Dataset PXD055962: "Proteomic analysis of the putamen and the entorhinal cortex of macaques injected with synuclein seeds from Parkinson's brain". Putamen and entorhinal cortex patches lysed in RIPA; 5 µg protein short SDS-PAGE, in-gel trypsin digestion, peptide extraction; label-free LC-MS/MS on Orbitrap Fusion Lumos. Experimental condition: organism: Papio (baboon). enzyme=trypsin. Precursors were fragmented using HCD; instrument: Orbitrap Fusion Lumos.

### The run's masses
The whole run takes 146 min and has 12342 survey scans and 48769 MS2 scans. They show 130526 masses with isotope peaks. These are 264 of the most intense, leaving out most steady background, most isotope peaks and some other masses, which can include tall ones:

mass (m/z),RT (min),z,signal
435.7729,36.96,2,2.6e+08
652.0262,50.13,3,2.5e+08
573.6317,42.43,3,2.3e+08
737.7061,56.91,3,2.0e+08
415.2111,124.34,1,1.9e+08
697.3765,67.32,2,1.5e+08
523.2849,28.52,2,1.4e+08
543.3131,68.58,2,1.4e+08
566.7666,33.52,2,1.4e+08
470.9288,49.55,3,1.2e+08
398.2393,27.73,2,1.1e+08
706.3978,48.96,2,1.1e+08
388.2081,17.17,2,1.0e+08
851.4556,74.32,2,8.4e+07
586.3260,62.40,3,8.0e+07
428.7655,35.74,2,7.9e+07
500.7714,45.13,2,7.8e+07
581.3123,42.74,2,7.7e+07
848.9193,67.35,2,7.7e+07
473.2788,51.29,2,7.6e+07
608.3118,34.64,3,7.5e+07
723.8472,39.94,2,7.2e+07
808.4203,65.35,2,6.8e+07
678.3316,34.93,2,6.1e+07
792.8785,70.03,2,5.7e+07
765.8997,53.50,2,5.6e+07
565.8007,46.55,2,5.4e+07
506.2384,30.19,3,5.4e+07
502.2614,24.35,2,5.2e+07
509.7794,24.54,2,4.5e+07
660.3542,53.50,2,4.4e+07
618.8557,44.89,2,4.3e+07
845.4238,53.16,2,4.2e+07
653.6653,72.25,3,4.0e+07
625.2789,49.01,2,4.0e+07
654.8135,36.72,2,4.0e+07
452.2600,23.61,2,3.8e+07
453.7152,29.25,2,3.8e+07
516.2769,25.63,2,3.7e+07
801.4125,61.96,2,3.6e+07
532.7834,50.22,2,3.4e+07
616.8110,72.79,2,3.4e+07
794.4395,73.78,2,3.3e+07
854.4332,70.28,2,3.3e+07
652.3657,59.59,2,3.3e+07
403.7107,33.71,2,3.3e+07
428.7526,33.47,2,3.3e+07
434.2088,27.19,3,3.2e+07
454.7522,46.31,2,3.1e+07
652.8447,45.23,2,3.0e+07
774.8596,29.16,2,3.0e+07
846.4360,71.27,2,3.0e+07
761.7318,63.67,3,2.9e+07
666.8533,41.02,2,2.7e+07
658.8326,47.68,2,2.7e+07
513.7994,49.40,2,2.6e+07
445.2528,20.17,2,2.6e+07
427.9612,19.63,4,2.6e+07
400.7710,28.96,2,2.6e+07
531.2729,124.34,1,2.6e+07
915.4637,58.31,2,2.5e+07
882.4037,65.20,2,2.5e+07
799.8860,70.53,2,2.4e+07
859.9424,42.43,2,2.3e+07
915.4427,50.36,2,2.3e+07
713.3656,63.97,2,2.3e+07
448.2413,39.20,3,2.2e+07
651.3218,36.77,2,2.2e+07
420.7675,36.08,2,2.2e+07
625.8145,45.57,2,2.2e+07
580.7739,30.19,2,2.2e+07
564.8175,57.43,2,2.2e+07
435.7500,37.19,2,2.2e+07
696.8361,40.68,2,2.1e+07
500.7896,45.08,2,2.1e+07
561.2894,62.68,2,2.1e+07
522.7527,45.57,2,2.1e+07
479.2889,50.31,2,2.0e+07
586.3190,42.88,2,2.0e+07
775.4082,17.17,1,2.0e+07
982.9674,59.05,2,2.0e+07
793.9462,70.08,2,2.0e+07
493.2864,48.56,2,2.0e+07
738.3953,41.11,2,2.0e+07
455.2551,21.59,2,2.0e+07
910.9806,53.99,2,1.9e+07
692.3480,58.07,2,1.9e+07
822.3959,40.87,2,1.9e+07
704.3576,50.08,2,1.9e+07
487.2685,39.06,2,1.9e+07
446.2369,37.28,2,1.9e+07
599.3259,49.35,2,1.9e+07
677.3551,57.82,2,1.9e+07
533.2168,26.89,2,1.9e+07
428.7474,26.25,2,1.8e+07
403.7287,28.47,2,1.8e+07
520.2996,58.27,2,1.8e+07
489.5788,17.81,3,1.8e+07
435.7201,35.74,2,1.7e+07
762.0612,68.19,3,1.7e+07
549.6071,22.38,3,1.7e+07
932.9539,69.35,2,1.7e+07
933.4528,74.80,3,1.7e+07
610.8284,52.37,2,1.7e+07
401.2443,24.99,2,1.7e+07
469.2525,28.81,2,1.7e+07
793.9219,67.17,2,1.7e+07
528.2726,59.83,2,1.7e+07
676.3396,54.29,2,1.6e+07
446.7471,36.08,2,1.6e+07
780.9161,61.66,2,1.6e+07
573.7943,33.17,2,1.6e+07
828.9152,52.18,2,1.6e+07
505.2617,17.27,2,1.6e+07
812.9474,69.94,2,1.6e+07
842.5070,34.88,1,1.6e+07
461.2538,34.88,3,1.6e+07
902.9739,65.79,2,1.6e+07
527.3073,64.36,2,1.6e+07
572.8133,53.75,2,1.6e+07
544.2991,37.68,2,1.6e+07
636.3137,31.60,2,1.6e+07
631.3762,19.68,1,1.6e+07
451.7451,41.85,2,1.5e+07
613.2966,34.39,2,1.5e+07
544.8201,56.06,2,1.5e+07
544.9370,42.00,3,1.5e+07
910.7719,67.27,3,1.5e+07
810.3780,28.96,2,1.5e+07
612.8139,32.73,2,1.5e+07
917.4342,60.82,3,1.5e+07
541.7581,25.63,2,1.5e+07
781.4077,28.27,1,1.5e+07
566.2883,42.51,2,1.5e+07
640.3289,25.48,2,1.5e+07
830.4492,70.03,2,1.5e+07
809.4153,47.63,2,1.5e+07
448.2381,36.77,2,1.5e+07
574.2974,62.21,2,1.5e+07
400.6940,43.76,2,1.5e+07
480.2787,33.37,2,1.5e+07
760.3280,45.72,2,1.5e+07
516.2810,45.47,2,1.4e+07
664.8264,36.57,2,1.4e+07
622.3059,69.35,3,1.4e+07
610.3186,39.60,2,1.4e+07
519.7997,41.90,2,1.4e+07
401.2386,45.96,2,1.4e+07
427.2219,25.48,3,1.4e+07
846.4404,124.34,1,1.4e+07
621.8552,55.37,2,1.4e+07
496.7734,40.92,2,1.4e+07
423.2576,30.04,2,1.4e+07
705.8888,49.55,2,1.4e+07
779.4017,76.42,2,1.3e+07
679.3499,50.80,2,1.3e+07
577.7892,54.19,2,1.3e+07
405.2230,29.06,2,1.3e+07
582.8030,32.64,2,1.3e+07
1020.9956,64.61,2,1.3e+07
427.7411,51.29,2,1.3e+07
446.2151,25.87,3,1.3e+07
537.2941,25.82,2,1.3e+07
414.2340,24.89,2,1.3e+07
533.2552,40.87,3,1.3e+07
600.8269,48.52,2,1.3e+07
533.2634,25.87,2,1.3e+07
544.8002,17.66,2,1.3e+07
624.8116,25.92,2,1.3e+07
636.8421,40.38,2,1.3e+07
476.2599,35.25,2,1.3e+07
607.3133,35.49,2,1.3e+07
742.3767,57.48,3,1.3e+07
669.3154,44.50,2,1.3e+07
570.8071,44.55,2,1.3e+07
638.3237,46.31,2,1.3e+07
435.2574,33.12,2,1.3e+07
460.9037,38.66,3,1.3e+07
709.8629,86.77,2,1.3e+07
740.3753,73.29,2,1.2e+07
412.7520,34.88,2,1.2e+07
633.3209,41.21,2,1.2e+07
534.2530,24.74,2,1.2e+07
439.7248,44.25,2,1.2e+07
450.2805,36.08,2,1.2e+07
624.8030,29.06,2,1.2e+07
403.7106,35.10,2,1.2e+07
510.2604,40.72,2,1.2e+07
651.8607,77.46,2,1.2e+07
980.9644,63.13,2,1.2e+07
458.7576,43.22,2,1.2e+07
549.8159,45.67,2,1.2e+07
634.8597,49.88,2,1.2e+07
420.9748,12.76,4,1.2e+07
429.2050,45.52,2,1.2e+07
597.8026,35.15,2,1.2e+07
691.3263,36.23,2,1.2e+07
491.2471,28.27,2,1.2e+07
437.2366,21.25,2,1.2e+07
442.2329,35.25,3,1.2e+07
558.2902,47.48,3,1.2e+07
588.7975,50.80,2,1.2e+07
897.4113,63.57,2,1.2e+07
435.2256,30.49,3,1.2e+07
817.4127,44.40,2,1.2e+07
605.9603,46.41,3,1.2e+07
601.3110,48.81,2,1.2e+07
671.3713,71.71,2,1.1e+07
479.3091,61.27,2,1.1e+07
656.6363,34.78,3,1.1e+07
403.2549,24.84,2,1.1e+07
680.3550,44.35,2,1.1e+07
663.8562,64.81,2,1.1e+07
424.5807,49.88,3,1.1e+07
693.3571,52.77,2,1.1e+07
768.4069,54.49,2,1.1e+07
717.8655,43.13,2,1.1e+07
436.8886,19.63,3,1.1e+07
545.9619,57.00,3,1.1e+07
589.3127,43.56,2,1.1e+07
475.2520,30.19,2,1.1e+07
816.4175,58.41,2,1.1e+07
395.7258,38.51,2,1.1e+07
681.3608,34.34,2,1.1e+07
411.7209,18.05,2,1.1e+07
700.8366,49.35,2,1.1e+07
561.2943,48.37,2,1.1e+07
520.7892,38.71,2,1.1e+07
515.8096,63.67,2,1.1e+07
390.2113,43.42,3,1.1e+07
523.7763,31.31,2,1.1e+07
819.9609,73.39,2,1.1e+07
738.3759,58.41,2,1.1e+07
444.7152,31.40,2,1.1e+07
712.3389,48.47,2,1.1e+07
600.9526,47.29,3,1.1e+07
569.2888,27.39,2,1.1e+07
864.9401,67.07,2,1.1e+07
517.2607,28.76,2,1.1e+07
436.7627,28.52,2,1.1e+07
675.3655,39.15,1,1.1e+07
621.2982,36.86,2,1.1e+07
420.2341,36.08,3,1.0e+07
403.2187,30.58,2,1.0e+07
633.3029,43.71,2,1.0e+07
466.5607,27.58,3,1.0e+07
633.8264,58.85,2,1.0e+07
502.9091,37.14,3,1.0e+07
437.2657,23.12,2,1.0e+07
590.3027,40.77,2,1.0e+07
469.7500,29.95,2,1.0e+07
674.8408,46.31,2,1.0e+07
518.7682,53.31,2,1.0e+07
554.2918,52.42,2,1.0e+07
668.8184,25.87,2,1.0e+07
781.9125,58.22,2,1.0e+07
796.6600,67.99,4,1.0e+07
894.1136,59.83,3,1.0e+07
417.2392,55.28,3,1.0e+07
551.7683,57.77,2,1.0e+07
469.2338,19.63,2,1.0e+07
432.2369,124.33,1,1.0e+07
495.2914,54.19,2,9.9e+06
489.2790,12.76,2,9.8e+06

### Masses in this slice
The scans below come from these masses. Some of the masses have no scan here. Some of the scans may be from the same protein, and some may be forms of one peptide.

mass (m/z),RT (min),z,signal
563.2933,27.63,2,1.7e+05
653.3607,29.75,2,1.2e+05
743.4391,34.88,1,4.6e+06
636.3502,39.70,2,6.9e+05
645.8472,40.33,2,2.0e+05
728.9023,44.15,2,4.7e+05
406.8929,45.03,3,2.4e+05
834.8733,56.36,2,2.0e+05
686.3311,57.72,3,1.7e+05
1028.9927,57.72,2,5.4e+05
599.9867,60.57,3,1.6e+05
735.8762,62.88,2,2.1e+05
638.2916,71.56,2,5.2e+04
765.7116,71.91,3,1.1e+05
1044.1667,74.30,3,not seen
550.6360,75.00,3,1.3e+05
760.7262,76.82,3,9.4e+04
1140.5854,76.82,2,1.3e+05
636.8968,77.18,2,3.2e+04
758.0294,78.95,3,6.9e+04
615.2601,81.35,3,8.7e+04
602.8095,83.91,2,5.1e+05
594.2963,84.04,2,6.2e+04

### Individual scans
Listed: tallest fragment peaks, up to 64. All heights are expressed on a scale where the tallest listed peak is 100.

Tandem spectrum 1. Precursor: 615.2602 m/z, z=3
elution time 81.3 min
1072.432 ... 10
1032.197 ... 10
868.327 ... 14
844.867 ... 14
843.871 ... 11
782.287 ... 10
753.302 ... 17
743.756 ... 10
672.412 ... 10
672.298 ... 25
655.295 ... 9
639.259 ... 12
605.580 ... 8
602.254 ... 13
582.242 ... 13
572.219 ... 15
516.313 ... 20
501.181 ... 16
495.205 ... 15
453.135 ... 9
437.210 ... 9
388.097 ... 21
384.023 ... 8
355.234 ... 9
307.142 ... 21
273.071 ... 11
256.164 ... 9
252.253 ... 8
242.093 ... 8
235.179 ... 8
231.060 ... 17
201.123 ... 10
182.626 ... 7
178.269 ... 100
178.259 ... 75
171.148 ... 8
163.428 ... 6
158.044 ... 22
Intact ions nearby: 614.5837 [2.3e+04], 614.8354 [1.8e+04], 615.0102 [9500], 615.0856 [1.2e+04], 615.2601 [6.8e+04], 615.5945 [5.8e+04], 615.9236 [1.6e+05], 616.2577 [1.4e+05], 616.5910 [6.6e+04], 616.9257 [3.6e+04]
Shortlist: unknown

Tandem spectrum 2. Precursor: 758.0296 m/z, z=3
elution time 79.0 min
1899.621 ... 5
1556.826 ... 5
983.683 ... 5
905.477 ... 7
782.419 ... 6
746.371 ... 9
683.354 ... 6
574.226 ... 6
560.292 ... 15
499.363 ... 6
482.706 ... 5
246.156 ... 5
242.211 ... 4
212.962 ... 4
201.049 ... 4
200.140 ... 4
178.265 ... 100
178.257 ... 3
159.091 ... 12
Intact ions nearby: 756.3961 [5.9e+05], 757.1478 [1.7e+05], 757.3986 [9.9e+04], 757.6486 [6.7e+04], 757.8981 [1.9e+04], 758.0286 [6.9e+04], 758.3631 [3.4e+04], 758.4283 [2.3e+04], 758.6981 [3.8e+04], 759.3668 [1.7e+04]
Shortlist:
  FGDILHVINASDDEWWQAR (prob. 90%)
Protein: Disks large homolog 1 (DLG1, A0A2I3MGQ8, Papio anubis)
Explained peaks: W immonium = 159.09, y2 = 246.16, y4 = 560.29, b6 = 683.35, y5 = 746.37, b7 = 782.42

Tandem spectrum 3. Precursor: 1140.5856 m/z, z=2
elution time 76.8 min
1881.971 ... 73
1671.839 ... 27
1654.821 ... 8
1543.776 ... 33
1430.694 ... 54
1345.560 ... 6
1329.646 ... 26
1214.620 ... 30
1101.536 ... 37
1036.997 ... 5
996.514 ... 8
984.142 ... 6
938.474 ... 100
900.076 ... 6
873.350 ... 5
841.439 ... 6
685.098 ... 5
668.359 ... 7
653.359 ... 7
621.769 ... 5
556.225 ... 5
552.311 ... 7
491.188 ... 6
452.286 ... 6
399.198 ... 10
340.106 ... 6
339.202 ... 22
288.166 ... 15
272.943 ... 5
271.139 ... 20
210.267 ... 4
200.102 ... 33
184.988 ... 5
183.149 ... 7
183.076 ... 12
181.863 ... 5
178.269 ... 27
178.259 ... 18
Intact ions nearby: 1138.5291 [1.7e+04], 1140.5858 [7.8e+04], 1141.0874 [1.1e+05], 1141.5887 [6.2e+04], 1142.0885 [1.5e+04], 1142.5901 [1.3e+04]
Shortlist:
  AQAQPIQLTDLYPGMTYTLR (prob. 99%)
Protein: Neurofascin (NFASC, A0A096N2T9, Papio anubis)
Explained peaks: b2-NH3 = 183.08, b2 = 200.10, b3 = 271.14, internal QPI = 339.20, b4 = 399.20, internal PIQL = 452.29, y4 = 552.31, y5 = 653.36, internal PIQLTD = 668.36, y8 = 938.47, y17-H2O^2+ = 996.51, y9 = 1101.54, y10 = 1214.62, y11 = 1329.65, y12 = 1430.69, y13 = 1543.78, y14-NH3 = 1654.82, y14 = 1671.84, y16 = 1881.97

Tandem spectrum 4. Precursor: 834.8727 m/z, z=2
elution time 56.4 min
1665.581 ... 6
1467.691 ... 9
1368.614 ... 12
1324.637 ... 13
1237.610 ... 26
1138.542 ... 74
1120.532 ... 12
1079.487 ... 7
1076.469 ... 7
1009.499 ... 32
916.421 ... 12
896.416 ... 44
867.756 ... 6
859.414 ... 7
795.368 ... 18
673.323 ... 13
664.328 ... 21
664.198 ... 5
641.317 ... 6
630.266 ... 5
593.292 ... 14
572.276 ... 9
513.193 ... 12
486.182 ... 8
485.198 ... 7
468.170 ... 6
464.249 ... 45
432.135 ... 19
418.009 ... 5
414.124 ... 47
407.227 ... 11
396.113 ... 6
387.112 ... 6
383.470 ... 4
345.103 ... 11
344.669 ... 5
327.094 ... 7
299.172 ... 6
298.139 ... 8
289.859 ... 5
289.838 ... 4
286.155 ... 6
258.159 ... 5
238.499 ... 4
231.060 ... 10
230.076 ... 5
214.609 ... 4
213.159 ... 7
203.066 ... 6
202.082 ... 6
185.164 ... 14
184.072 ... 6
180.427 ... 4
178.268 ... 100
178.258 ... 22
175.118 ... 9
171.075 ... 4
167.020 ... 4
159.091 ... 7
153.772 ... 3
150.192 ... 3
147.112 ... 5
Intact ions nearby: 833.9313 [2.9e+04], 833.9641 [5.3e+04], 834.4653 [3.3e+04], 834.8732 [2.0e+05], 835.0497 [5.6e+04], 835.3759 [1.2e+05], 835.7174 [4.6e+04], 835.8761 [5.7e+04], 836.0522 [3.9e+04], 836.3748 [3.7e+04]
Shortlist:
  DDNSVELTMAEGPYK (prob. 99%)
Protein: Neutral alpha-glucosidase AB (GANAB, A0A096MPA8, Papio anubis)
Explained peaks: y1 = 147.11, internal NS-H2O = 184.07, internal NS = 202.08, a2 = 203.07, internal DN = 230.08, b2 = 231.06, b3-H2O = 327.09, b3 = 345.10, y3 = 407.23, b4-H2O = 414.12, b4 = 432.14, y4 = 464.25, b5-H2O = 513.19, y5 = 593.29, y6 = 664.33, y7 = 795.37, y8 = 896.42, y9 = 1009.50, y10-H2O = 1120.53, y10 = 1138.54, y11 = 1237.61, y12 = 1324.64

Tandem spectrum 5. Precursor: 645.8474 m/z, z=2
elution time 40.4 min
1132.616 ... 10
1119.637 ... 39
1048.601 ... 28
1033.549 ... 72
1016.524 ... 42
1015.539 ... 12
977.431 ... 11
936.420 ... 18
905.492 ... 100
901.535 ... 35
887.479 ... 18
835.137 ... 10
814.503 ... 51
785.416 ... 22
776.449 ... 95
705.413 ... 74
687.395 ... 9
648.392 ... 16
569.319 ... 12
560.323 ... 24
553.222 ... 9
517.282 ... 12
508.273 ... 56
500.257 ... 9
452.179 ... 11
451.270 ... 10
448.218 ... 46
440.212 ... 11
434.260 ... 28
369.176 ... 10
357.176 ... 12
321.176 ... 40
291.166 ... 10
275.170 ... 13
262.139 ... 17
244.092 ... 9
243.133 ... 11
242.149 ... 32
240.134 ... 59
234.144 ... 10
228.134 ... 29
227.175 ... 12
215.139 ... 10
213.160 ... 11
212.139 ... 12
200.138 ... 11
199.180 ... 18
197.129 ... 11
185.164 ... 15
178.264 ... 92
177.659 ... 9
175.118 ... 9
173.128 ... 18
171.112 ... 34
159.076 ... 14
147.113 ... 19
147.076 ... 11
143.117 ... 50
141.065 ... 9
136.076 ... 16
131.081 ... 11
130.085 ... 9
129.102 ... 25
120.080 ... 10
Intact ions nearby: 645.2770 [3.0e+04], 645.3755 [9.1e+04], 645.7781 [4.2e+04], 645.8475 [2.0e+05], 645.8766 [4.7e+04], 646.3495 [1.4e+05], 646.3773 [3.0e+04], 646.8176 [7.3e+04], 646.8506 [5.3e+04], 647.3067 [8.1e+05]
Shortlist:
  GTVQEAGTLLSSK (prob. 99%)
Protein: Ankyrin repeat and MYND domain-containing protein 2 (ANKMY2, A0A8I5NC26, Papio anubis)
Explained peaks: y1-H2O = 129.10, y1-NH3 = 130.09, a2 = 131.08, b2-H2O = 141.07, y1 = 147.11, b2 = 159.08, internal TL-H2O = 197.13, internal LL-CO = 199.18, internal VQ-CO = 200.14, internal TL = 215.14, internal LL = 227.18, internal VQ = 228.13, y2 = 234.14, b3-H2O = 240.13, y3 = 321.18, internal VQE = 357.18, b4-NH3 = 369.18, y4 = 434.26, y10-H2O^2+ = 508.27, y10^2+ = 517.28, y6 = 648.39, y7-H2O = 687.40, y7 = 705.41, y8 = 776.45, y9-H2O = 887.48, y9 = 905.49, y10-H2O = 1015.54, y10-NH3 = 1016.52, y10 = 1033.55, y11 = 1132.62

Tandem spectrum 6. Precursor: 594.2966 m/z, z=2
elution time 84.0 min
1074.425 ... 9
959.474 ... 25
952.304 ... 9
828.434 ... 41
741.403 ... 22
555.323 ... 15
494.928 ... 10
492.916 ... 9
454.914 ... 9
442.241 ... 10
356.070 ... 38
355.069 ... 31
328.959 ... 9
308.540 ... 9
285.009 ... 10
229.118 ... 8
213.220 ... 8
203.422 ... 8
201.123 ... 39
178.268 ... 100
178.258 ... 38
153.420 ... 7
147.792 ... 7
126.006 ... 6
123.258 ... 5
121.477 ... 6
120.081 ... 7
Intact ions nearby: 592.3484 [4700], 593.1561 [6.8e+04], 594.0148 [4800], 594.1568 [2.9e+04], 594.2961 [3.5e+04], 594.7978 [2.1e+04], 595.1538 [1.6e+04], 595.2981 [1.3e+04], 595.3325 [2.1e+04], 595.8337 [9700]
Shortlist:
  DLMSWIN(-17.03)GIR (prob. 70%)
Protein: Spectrin alpha chain, non-erythrocytic 1 (SPTAN1, A0A2I3M9C3, Papio anubis), if the peptide is right
Explained peaks: a2 = 201.12, b2 = 229.12, y4 = 442.24, y5 = 555.32, y6 = 741.40, y7 = 828.43, y8 = 959.47

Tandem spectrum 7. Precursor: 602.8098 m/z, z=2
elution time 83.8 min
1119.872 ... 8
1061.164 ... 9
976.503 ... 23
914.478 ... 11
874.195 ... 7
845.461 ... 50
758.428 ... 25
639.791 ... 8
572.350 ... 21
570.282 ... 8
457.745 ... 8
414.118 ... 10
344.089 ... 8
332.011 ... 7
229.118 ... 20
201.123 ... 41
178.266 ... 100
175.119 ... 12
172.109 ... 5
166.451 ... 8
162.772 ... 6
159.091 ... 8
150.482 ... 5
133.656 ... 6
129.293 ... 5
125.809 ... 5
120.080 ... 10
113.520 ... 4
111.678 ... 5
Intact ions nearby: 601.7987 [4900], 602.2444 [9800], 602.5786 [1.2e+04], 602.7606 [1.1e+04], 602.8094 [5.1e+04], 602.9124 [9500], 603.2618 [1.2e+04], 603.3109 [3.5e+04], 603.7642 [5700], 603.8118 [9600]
Shortlist:
  DLMSWINGIR (prob. 99%)
Protein: Spectrin alpha chain, non-erythrocytic 1 (SPTAN1, A0A2I3M9C3, Papio anubis)
Explained peaks: W immonium = 159.09, y1 = 175.12, a2 = 201.12, b2 = 229.12, y5 = 572.35, y6 = 758.43, y7 = 845.46, y8 = 976.50

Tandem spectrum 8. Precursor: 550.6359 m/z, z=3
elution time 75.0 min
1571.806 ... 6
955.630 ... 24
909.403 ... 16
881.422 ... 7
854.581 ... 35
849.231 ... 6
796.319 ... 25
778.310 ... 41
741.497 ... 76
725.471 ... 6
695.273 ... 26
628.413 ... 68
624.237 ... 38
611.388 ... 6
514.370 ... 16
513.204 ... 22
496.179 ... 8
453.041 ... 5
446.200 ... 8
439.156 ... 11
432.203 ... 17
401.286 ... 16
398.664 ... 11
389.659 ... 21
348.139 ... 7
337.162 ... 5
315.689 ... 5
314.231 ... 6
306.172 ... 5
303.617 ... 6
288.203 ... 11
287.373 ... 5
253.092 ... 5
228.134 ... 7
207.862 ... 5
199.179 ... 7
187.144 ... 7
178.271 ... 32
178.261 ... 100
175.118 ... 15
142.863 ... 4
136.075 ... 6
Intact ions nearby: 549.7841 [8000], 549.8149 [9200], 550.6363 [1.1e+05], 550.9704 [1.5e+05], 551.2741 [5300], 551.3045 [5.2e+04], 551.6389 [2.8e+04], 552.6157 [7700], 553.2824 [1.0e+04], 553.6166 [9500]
Shortlist:
  HDADGQATLLNLLLR (prob. 99%)
Protein: 26S proteasome non-ATPase regulatory subunit 3 (PSMD3, A0A096P5D9, Papio anubis)
Explained peaks: y1 = 175.12, internal LN = 228.13, b2 = 253.09, y2 = 288.20, b6-H2O^2+ = 303.62, b7^2+ = 348.14, b8-H2O^2+ = 389.66, b8^2+ = 398.66, y3 = 401.29, b4 = 439.16, b9-H2O^2+ = 446.20, b5 = 496.18, y4 = 514.37, y5-NH3 = 611.39, b6 = 624.24, y5 = 628.41, b7 = 695.27, y6 = 741.50, b8-H2O = 778.31, b8 = 796.32, y7 = 854.58, b9 = 909.40, y8 = 955.63

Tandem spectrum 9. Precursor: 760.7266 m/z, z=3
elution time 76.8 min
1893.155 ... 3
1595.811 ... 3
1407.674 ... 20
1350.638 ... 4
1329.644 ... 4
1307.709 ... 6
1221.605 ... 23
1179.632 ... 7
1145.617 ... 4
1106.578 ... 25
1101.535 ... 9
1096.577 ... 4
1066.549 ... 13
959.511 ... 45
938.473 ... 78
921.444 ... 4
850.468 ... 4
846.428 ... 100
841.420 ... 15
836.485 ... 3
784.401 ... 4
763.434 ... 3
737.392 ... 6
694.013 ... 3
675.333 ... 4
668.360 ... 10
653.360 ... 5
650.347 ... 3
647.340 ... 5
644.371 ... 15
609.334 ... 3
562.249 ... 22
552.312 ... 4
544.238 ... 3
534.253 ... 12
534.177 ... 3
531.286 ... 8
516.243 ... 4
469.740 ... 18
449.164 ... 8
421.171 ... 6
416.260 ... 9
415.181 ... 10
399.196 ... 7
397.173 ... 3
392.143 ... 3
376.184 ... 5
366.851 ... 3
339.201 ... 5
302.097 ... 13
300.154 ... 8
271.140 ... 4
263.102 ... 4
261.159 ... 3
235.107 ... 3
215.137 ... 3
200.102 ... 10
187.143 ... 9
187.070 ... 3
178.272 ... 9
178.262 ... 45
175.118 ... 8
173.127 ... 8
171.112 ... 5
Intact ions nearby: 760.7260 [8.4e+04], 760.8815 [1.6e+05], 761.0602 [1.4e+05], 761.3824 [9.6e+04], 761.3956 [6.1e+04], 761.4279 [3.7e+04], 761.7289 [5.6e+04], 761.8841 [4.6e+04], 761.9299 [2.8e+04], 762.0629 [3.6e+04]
The same neutral mass as scan 3, at another charge and at about the same time. The peaks in common include that scan's b2, b3, b4, y4, y5, y8, y9 and y11.
Shortlist:
  AQAQPIQLTDLYPGMTYTLR (prob. 99%)
Protein: Neurofascin (NFASC, A0A096N2T9, Papio anubis)
Explained peaks: y1 = 175.12, b2 = 200.10, b3 = 271.14, internal QPI = 339.20, b4 = 399.20, y8^2+ = 469.74, y4 = 552.31, b6 = 609.33, y5 = 653.36, internal PIQLTD = 668.36, b7 = 737.39, y6 = 784.40, y7 = 841.42, b8 = 850.47, y8-NH3 = 921.44, y8 = 938.47, b10 = 1066.55, y9 = 1101.54, b11 = 1179.63, y11 = 1329.64
Likely also present: IGEDFISDLDQLR, charge 2, m/z 760.88; its peaks: b2 = 171.11, b3 = 300.15, b4 = 415.18, y3 = 416.26, y4 = 531.29, b5 = 562.25, y5 = 644.37, b6 = 675.33, y7 = 846.43, y8 = 959.51, y9 = 1106.58, y10 = 1221.61, y12 = 1407.67

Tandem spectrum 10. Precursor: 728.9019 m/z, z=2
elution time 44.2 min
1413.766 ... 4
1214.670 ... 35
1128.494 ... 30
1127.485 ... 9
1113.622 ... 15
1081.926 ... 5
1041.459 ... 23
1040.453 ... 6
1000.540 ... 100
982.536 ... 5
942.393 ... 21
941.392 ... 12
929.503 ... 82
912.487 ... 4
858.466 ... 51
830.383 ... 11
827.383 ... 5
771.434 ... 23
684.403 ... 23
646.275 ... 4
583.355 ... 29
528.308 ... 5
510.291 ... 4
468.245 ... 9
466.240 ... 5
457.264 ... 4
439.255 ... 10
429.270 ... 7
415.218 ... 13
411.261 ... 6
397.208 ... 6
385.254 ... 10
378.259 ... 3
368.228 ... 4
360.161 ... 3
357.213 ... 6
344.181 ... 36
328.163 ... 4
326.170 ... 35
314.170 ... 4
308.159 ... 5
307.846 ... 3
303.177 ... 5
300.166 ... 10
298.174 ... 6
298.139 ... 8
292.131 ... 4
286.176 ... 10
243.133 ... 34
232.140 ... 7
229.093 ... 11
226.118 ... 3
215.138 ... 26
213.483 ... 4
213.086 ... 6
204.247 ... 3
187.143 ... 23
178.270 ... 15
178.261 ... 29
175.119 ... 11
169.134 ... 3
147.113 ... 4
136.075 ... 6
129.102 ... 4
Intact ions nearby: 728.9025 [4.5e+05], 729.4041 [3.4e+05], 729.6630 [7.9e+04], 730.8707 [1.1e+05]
Shortlist:
  IETIAASSTPTPIR (prob. 99%)
Protein: Arf-GAP with GTPase, ANK repeat and PH domain-containing protein 3 (AGAP3, A0A096NZN2, Papio anubis)
Explained peaks: y1 = 175.12, a2 = 215.14, b2 = 243.13, internal TIA = 286.18, b3-H2O = 326.17, b3 = 344.18, internal TIAA = 357.21, y3-NH3 = 368.23, y3 = 385.25, internal TPTP = 397.21, internal ETIA = 415.22, a4 = 429.27, b4-H2O = 439.26, b4 = 457.26, b5-H2O = 510.29, y5 = 583.36, y6 = 684.40, y7 = 771.43, y8 = 858.47, y9 = 929.50, y10-H2O = 982.54, y10 = 1000.54, y11 = 1113.62, y12 = 1214.67

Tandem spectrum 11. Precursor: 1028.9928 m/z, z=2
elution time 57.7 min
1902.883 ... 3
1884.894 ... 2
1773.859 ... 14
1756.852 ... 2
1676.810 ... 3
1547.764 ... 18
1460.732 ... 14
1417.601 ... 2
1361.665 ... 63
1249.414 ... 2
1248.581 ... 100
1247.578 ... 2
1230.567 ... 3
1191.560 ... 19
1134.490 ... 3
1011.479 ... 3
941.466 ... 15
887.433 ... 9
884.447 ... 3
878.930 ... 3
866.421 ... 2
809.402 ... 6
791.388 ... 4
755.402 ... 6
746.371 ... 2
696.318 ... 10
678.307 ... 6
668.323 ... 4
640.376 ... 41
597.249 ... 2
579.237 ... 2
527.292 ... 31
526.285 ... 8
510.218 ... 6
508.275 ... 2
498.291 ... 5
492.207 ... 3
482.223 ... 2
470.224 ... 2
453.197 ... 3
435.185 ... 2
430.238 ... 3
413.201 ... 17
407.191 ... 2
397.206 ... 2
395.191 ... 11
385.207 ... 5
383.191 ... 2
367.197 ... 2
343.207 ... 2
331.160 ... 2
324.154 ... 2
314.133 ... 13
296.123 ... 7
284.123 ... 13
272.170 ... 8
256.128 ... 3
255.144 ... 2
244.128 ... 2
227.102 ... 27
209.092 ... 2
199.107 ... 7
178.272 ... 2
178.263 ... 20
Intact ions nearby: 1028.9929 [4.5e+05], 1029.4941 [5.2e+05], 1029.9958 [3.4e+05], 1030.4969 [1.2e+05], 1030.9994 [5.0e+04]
Shortlist:
  GPEPESVIGYSGEDLPSAPR (prob. 99%)
Protein: Neurofascin (NFASC, A0A096N2T9, Papio anubis)
Explained peaks: internal PE-CO = 199.11, internal PE-H2O = 209.09, internal PE = 227.10, y2-NH3 = 255.14, a3 = 256.13, y2 = 272.17, b3 = 284.12, internal PES-H2O = 296.12, internal PES = 314.13, internal PEP = 324.15, y3 = 343.21, internal PESV = 413.20, y4 = 430.24, internal PEPE = 453.20, a5 = 482.22, b5-H2O = 492.21, b5 = 510.22, internal PESVI = 526.29, y5 = 527.29, b6-H2O = 579.24, b6 = 597.25, y6 = 640.38, a7 = 668.32, b7-H2O = 678.31, b7 = 696.32, y7 = 755.40, b8-H2O = 791.39, b8 = 809.40, b9 = 866.42, y8 = 884.45, y17^2+ = 887.43, y9 = 941.47, b10-H2O = 1011.48, y11 = 1191.56, y12-H2O = 1230.57, y12 = 1248.58, y13 = 1361.67, b14 = 1417.60, y14 = 1460.73, y15 = 1547.76, y16 = 1676.81, y17 = 1773.86, y18-H2O = 1884.89

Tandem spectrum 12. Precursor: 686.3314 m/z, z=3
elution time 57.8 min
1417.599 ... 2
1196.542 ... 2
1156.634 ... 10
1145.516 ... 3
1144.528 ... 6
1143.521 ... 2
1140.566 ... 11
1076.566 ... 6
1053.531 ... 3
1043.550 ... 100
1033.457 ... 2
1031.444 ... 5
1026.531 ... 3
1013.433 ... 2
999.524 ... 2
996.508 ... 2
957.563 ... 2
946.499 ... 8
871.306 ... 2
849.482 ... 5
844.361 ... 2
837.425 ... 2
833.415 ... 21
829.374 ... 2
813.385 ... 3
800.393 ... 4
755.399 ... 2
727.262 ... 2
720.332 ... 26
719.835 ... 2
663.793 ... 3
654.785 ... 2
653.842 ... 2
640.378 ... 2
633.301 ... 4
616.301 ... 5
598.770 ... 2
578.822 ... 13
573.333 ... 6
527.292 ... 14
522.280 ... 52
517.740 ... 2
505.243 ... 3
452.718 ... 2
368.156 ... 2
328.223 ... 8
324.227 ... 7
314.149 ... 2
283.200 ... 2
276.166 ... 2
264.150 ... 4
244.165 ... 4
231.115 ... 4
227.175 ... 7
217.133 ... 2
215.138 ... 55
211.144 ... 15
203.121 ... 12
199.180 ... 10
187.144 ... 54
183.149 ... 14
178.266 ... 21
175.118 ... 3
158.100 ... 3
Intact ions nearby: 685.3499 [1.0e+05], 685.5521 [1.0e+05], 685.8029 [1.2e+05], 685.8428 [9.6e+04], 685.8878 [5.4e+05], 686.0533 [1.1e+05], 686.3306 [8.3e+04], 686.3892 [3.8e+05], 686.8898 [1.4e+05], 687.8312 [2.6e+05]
The same neutral mass as scan 11, in a different charge state and at about the same time. Shared peaks include that scan's b14, y5, y6 and y7.
Shortlist:
  GPEPESVIGYSGEDLPSAPR (prob. 60%)
Protein: Neurofascin (NFASC, A0A096N2T9, Papio anubis), if the peptide is right
Explained peaks: y1 = 175.12, y5^2+ = 264.15, y5 = 527.29, y6 = 640.38, y7 = 755.40, b14 = 1417.60
Likely also present: TIIPLISQC(+57.02)TPK, charge 2, m/z 685.89; its peaks: b2 = 215.14, y2 = 244.17, b3 = 328.22, y4 = 505.24, y5 = 633.30, y6 = 720.33, y7 = 833.42, y8 = 946.50, y9 = 1043.55, y10 = 1156.63

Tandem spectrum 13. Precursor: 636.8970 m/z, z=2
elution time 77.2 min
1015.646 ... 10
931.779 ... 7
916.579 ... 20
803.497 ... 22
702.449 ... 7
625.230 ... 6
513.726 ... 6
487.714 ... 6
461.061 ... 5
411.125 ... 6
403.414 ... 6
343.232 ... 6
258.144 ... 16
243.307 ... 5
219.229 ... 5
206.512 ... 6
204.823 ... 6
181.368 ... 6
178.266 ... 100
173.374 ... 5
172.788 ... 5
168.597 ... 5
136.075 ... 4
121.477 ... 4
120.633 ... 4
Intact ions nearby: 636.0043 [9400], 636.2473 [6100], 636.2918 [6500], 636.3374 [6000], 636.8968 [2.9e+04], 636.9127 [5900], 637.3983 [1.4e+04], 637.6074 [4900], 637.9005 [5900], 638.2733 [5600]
Shortlist:
  SGLVLTSILTLR (prob. 90%)
Protein: Myelin-associated glycoprotein (MAG, A0A2I3LCF0, Papio anubis)
Explained peaks: b3 = 258.14, y6 = 702.45, y7 = 803.50, y8 = 916.58, y9 = 1015.65

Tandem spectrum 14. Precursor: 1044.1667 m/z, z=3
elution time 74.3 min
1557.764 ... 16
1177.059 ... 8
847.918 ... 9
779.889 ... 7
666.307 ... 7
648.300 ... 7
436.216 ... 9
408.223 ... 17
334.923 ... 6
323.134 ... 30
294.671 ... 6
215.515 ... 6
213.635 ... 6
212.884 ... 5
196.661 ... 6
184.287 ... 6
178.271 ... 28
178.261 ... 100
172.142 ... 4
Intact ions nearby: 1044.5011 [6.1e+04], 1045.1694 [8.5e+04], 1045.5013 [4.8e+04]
Shortlist:
  (-17.03)-QPNLETINLEWDHPEHPNGIMTGYTLK (prob. 60%)
Protein: Neurofascin (NFASC, A0A096N2T9, Papio anubis), if the peptide is right
Explained peaks: b3 = 323.13, a4 = 408.22, b4 = 436.22, b6-H2O = 648.30, b6 = 666.31, y15^2+ = 847.92, y14 = 1557.76

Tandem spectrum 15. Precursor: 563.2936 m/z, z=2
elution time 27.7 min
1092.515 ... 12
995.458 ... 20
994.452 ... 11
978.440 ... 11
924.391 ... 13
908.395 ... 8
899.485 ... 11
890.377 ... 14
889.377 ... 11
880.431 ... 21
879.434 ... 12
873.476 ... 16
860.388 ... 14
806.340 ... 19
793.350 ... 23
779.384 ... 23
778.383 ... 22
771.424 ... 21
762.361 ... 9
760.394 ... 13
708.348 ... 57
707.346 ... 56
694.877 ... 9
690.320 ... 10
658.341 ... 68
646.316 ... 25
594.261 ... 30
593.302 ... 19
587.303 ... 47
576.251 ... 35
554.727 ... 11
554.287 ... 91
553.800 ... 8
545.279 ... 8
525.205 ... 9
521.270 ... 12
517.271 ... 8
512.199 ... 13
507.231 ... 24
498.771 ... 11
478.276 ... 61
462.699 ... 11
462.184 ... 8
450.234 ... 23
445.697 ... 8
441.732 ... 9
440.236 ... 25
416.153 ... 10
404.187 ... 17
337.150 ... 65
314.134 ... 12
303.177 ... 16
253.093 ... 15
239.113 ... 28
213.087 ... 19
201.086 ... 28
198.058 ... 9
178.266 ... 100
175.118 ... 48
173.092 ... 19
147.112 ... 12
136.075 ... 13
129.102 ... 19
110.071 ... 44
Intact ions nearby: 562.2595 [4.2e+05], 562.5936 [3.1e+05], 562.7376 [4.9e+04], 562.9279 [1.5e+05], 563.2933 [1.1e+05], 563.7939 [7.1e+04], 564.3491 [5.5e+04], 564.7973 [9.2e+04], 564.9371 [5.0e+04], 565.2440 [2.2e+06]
Shortlist:
  EPQLAFHQR (prob. 99%)
Protein: 26S proteasome non-ATPase regulatory subunit 3 (PSMD3, A0A096P5D9, Papio anubis)
Explained peaks: H immonium = 110.07, y1 = 175.12, y2 = 303.18, b3-H2O = 337.15, y3 = 440.24, y7-NH3^2+ = 441.73, b4-H2O = 450.23, y8^2+ = 498.77, b5-H2O = 521.27, precursor-H2O^2+ = 554.29, y4 = 587.30, y5 = 658.34, y6 = 771.42, y7 = 899.49
Likely also present: HTGPNSPDTANDGFVR, charge 3, m/z 562.26; its peaks: b2 = 239.11, y4 = 478.28, b5 = 507.23, y5 = 593.30, b6 = 594.26, y6 = 707.35, y7 = 778.38, b8 = 806.34, y8 = 879.43, y9 = 994.45

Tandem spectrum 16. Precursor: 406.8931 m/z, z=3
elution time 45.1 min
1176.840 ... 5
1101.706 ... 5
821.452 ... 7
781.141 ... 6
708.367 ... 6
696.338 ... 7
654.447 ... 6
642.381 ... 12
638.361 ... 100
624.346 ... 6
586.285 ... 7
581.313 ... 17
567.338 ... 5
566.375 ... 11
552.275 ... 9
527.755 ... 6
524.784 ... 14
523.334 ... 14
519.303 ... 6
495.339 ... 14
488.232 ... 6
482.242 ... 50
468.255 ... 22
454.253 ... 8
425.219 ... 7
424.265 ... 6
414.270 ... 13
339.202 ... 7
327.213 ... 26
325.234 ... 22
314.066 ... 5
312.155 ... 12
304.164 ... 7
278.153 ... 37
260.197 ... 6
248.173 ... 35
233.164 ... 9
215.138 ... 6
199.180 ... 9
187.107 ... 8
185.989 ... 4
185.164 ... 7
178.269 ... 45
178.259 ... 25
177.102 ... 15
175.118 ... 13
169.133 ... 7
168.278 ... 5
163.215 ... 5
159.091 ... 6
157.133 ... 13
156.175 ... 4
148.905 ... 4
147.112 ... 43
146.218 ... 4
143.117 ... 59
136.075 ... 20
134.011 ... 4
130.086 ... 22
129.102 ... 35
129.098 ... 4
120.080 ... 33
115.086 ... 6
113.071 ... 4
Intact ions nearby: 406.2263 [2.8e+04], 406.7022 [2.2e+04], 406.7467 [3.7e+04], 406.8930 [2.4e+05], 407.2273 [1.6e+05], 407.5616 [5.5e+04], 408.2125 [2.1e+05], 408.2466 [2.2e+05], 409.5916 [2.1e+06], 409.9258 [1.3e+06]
Shortlist:
  (+57.02)-LRPVDVGFMK (prob. 85%)
Protein: Septin (A0A2I3ND30, Papio anubis)
Explained peaks: F immonium = 120.08, y1-H2O = 129.10, y1-NH3 = 130.09, a1 = 143.12, y1 = 147.11, y2 = 278.15, internal VGF = 304.16, internal PVD = 312.16, b2 = 327.21, b3 = 424.27, y3 = 425.22, internal RPVD = 468.26, y4 = 482.24, a4 = 495.34, b4 = 523.33, y9^2+ = 524.78, y5 = 581.31, b5 = 638.36, y6 = 696.34

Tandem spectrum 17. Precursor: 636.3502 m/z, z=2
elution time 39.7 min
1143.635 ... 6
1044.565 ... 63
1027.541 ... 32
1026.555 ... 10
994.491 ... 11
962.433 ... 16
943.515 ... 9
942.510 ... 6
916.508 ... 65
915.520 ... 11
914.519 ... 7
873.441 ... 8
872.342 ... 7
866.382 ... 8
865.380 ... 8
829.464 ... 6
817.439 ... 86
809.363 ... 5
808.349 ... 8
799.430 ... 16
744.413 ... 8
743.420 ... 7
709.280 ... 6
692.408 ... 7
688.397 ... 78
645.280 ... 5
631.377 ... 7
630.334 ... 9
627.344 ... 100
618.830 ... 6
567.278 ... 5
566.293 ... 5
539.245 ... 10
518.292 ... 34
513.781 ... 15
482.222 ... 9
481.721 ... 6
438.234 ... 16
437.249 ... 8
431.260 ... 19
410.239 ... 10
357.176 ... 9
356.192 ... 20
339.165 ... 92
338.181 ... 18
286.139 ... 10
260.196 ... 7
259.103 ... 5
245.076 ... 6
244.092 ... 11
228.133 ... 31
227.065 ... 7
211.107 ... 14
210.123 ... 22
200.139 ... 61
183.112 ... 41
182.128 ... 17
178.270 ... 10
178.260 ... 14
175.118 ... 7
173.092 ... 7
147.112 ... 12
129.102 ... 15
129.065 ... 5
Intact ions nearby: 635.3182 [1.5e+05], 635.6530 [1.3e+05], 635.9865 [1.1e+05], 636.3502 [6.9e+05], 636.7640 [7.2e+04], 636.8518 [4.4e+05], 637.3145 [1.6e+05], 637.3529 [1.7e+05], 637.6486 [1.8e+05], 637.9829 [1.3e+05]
Shortlist:
  QVQVEGLSGNIK (prob. 99%)
Protein: Glutamate receptor (GRIA2, A0A2I3LN27, Papio anubis)
Explained peaks: y1-H2O = 129.10, y1 = 147.11, a2 = 200.14, b2-H2O = 210.12, b2-NH3 = 211.11, b2 = 228.13, internal SGN = 259.10, y2 = 260.20, internal VEG = 286.14, b3-H2O = 338.18, b3-NH3 = 339.17, b3 = 356.19, internal QVE = 357.18, y4 = 431.26, b4-H2O = 437.25, b4-NH3 = 438.23, y10-H2O^2+ = 513.78, y5 = 518.29, b5-H2O = 566.29, b5-NH3 = 567.28, precursor-H2O^2+ = 627.34, y6 = 631.38, y7 = 688.40, y8-H2O = 799.43, y8 = 817.44, y9 = 916.51, b10-H2O = 994.49, y10-H2O = 1026.56, y10-NH3 = 1027.54, y10 = 1044.57, y11 = 1143.64
Likely also present: TARPFGIQAPGGTSQMER, charge 3, m/z 635.32; its peaks: b2 = 173.09, y1 = 175.12, b6 = 630.33, b7 = 743.42, y8 = 865.38, b9 = 942.51, y9 = 962.43

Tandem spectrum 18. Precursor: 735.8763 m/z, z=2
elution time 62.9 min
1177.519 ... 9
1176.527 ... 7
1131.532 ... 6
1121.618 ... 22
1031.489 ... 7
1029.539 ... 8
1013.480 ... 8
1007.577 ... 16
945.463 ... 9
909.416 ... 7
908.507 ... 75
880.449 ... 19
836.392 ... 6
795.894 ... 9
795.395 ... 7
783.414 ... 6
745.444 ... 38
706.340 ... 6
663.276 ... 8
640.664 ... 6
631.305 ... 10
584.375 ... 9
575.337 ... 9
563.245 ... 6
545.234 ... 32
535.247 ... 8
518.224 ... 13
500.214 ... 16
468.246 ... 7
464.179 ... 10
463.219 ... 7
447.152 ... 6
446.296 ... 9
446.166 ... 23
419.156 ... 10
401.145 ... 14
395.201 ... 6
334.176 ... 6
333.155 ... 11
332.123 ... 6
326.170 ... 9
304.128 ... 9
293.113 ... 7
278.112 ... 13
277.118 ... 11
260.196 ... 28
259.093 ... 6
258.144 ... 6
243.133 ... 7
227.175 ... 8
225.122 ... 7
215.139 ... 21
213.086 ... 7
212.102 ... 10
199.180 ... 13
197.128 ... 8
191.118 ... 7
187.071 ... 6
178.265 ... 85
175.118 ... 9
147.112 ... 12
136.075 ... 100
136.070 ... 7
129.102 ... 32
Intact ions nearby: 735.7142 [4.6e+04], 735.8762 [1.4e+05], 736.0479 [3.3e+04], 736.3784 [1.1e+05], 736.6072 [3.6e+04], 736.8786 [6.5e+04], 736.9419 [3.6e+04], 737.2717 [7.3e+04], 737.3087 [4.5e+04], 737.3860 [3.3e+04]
Shortlist:
  EGYNVYGIESVKI (prob. 99%)
Protein: Glutamate receptor (GRIA2, A0A2I3LN27, Papio anubis)
Explained peaks: Y immonium = 136.08, b2 = 187.07, internal IE-CO = 215.14, internal IE-H2O = 225.12, internal IE = 243.13, y2 = 260.20, internal YN = 278.11, b3-H2O = 332.12, internal YGI = 334.18, b4-H2O = 446.17, y4 = 446.30, b4-NH3 = 447.15, internal YGIE = 463.22, b4 = 464.18, a5 = 535.25, b5-H2O = 545.23, b5 = 563.25, y5 = 575.34, y7 = 745.44, y8 = 908.51, y9 = 1007.58, y10 = 1121.62

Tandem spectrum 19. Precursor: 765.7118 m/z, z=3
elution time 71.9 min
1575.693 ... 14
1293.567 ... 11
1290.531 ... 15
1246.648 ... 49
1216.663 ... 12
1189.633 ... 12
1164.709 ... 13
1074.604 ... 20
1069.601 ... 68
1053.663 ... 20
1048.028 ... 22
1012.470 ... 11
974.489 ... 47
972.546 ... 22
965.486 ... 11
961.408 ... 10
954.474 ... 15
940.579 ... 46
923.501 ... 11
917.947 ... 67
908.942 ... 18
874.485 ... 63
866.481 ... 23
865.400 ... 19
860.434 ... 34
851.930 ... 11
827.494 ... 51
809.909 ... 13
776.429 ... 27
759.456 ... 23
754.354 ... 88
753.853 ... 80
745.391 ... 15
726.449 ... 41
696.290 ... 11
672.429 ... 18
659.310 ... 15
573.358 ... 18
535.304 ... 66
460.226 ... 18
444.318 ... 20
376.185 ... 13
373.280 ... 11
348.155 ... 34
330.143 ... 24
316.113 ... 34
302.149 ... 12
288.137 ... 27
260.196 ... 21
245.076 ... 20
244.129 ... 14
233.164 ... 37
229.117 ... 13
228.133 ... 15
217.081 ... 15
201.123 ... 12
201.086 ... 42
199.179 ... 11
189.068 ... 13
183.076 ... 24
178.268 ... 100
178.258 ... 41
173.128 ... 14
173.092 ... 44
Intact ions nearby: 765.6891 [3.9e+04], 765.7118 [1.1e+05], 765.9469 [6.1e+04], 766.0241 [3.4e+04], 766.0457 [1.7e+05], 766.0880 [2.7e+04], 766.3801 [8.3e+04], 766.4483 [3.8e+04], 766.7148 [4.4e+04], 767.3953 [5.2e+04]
Shortlist:
  EAFLN(+0.98)TEDKGDSLDSVEALIK (prob. 99%)
Protein: Spectrin alpha chain, non-erythrocytic 1 (SPTAN1, A0A2I3M9C3, Papio anubis)
Explained peaks: a2 = 173.09, b2-H2O = 183.08, b2 = 201.09, y2 = 260.20, b3-H2O = 330.14, b3 = 348.16, y3 = 373.28, internal FLN(+0.98) = 376.19, y4 = 444.32, y5 = 573.36, y6 = 672.43, y14^2+ = 745.39, y7 = 759.46, y15^2+ = 809.91, y16^2+ = 860.43, y8 = 874.49, y17-H2O^2+ = 908.94, y17^2+ = 917.95, y18-H2O^2+ = 965.49, y18^2+ = 974.49, y19^2+ = 1048.03, y10 = 1074.60, y11 = 1189.63, y12 = 1246.65

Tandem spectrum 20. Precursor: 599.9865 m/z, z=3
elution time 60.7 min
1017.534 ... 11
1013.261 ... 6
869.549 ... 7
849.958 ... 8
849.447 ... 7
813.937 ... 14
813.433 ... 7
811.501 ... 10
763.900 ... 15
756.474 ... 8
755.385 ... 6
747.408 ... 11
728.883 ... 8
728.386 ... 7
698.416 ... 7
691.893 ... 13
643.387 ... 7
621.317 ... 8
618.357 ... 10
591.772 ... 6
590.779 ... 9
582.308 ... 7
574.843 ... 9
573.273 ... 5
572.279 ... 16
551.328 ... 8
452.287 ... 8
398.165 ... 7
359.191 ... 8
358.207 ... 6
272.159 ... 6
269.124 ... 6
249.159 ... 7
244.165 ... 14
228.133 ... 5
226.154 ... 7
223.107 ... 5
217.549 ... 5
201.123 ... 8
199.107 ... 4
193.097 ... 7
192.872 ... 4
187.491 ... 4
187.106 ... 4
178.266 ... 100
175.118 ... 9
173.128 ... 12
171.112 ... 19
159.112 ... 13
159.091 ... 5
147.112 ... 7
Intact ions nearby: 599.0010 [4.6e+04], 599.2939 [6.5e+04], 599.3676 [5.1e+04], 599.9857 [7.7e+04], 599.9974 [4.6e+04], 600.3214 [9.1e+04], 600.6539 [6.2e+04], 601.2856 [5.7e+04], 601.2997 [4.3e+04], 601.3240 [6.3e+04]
Shortlist:
  EGTQFSSHLINLLNPK (prob. 99%)
Protein: Phospholipase A-2-activating protein (PLAA, A0A096P1E9, Papio anubis)
Explained peaks: y1 = 147.11, y2-H2O = 226.15, y2 = 244.17, y3 = 358.21, b4-H2O = 398.17, y10^2+ = 574.84, y11^2+ = 618.36, y12^2+ = 691.89, y6 = 698.42, y13-NH3^2+ = 747.41, y7 = 811.50

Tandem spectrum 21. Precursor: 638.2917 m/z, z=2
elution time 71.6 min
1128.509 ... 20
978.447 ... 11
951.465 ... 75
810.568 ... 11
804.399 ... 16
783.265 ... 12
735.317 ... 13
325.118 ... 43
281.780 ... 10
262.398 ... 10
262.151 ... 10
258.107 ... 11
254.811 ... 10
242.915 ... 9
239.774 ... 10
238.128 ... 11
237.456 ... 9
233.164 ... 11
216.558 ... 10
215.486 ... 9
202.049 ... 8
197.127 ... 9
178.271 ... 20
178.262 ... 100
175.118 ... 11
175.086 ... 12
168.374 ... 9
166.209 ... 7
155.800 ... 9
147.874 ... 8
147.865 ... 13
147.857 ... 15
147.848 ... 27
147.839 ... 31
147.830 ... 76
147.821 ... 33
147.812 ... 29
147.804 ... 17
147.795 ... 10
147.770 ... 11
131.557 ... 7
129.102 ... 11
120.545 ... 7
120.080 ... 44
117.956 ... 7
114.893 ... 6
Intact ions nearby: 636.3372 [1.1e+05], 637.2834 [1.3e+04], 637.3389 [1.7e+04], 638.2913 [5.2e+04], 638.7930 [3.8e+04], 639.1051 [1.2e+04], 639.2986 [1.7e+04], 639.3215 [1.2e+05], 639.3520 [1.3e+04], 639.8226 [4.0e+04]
Shortlist: no reliable match

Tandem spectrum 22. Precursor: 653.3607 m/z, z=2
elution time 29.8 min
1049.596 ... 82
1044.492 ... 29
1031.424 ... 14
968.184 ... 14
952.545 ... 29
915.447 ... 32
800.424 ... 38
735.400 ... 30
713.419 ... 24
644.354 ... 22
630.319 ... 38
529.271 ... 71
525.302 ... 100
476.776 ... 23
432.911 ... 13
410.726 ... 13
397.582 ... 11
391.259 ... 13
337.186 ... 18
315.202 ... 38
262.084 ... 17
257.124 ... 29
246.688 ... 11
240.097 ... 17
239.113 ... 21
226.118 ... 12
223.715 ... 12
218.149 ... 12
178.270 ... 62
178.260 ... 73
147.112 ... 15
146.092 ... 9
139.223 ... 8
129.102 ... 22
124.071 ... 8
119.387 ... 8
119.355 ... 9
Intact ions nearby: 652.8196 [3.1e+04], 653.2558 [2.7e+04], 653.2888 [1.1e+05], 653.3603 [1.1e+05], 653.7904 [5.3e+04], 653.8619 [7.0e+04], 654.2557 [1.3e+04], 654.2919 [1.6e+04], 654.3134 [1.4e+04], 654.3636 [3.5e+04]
Shortlist:
  QQPPAAPTTVPAK (prob. 99%)
Protein: Cell cycle exit and neuronal differentiation 1 (CEND1, A0A8I5R2C5, Papio anubis)
Explained peaks: y1-H2O = 129.10, y1 = 147.11, y2 = 218.15, internal QP = 226.12, b2-H2O = 239.11, b2-NH3 = 240.10, b2 = 257.12, y3 = 315.20, internal PPAA = 337.19, y10^2+ = 476.78, y11^2+ = 525.30, precursor-H2O^2+ = 644.35, y7 = 713.42, y10 = 952.55, y11 = 1049.60

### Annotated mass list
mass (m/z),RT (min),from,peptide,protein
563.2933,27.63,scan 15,EPQLAFHQR,PSMD3
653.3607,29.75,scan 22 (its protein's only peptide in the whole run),QQPPAAPTTVPAK,CEND1 (rests on one peptide)
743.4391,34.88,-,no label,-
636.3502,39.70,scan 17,QVQVEGLSGNIK,GRIA2
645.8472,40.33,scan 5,GTVQEAGTLLSSK,ANKMY2
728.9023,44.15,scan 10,IETIAASSTPTPIR,AGAP3
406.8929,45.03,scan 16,(+57.02)-LRPVDVGFMK,Septin (A0A2I3ND30)
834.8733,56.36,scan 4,DDNSVELTMAEGPYK,GANAB
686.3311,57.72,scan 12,GPEPESVIGYSGEDLPSAPR (uncertain),"NFASC, if the peptide is right"
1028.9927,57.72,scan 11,GPEPESVIGYSGEDLPSAPR,NFASC
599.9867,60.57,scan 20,EGTQFSSHLINLLNPK,PLAA
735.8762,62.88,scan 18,EGYNVYGIESVKI,GRIA2
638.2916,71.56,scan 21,no label,-
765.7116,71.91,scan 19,EAFLN(+0.98)TEDKGDSLDSVEALIK,SPTAN1
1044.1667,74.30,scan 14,(-17.03)-QPNLETINLEWDHPEHPNGIMTGYTLK (uncertain),"NFASC, if the peptide is right"
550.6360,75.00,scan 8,HDADGQATLLNLLLR,PSMD3
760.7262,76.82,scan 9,AQAQPIQLTDLYPGMTYTLR,NFASC
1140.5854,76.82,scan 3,AQAQPIQLTDLYPGMTYTLR,NFASC
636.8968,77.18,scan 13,SGLVLTSILTLR,MAG
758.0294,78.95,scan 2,FGDILHVINASDDEWWQAR,DLG1
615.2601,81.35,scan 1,no label,-
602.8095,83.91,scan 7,DLMSWINGIR,SPTAN1
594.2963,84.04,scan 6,DLMSWIN(-17.03)GIR (uncertain),"SPTAN1, if the peptide is right"

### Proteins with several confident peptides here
- Scans 3, 9 and 11: 2 peptides of Neurofascin (NFASC, A0A096N2T9, Papio anubis). These scans cover residues 929-948 and 1174-1193 of its 1357 residues. Scans 12 and 14 may belong here too.
- Scans 7 and 19: 2 peptides of Spectrin alpha chain, non-erythrocytic 1 (SPTAN1, A0A2I3M9C3, Papio anubis). These scans cover residues 1486-1495 and 1601-1621 of its 2613 residues. Scan 6 may belong here too.
- Scans 8 and 15: 2 peptides of 26S proteasome non-ATPase regulatory subunit 3 (PSMD3, A0A096P5D9, Papio anubis). These scans cover residues 242-256 and 471-479 of its 534 residues.
- Scans 17 and 18: 2 peptides of Glutamate receptor (GRIA2, A0A2I3LN27, Papio anubis). These scans cover residues 350-361 and 871-883 of its 883 residues.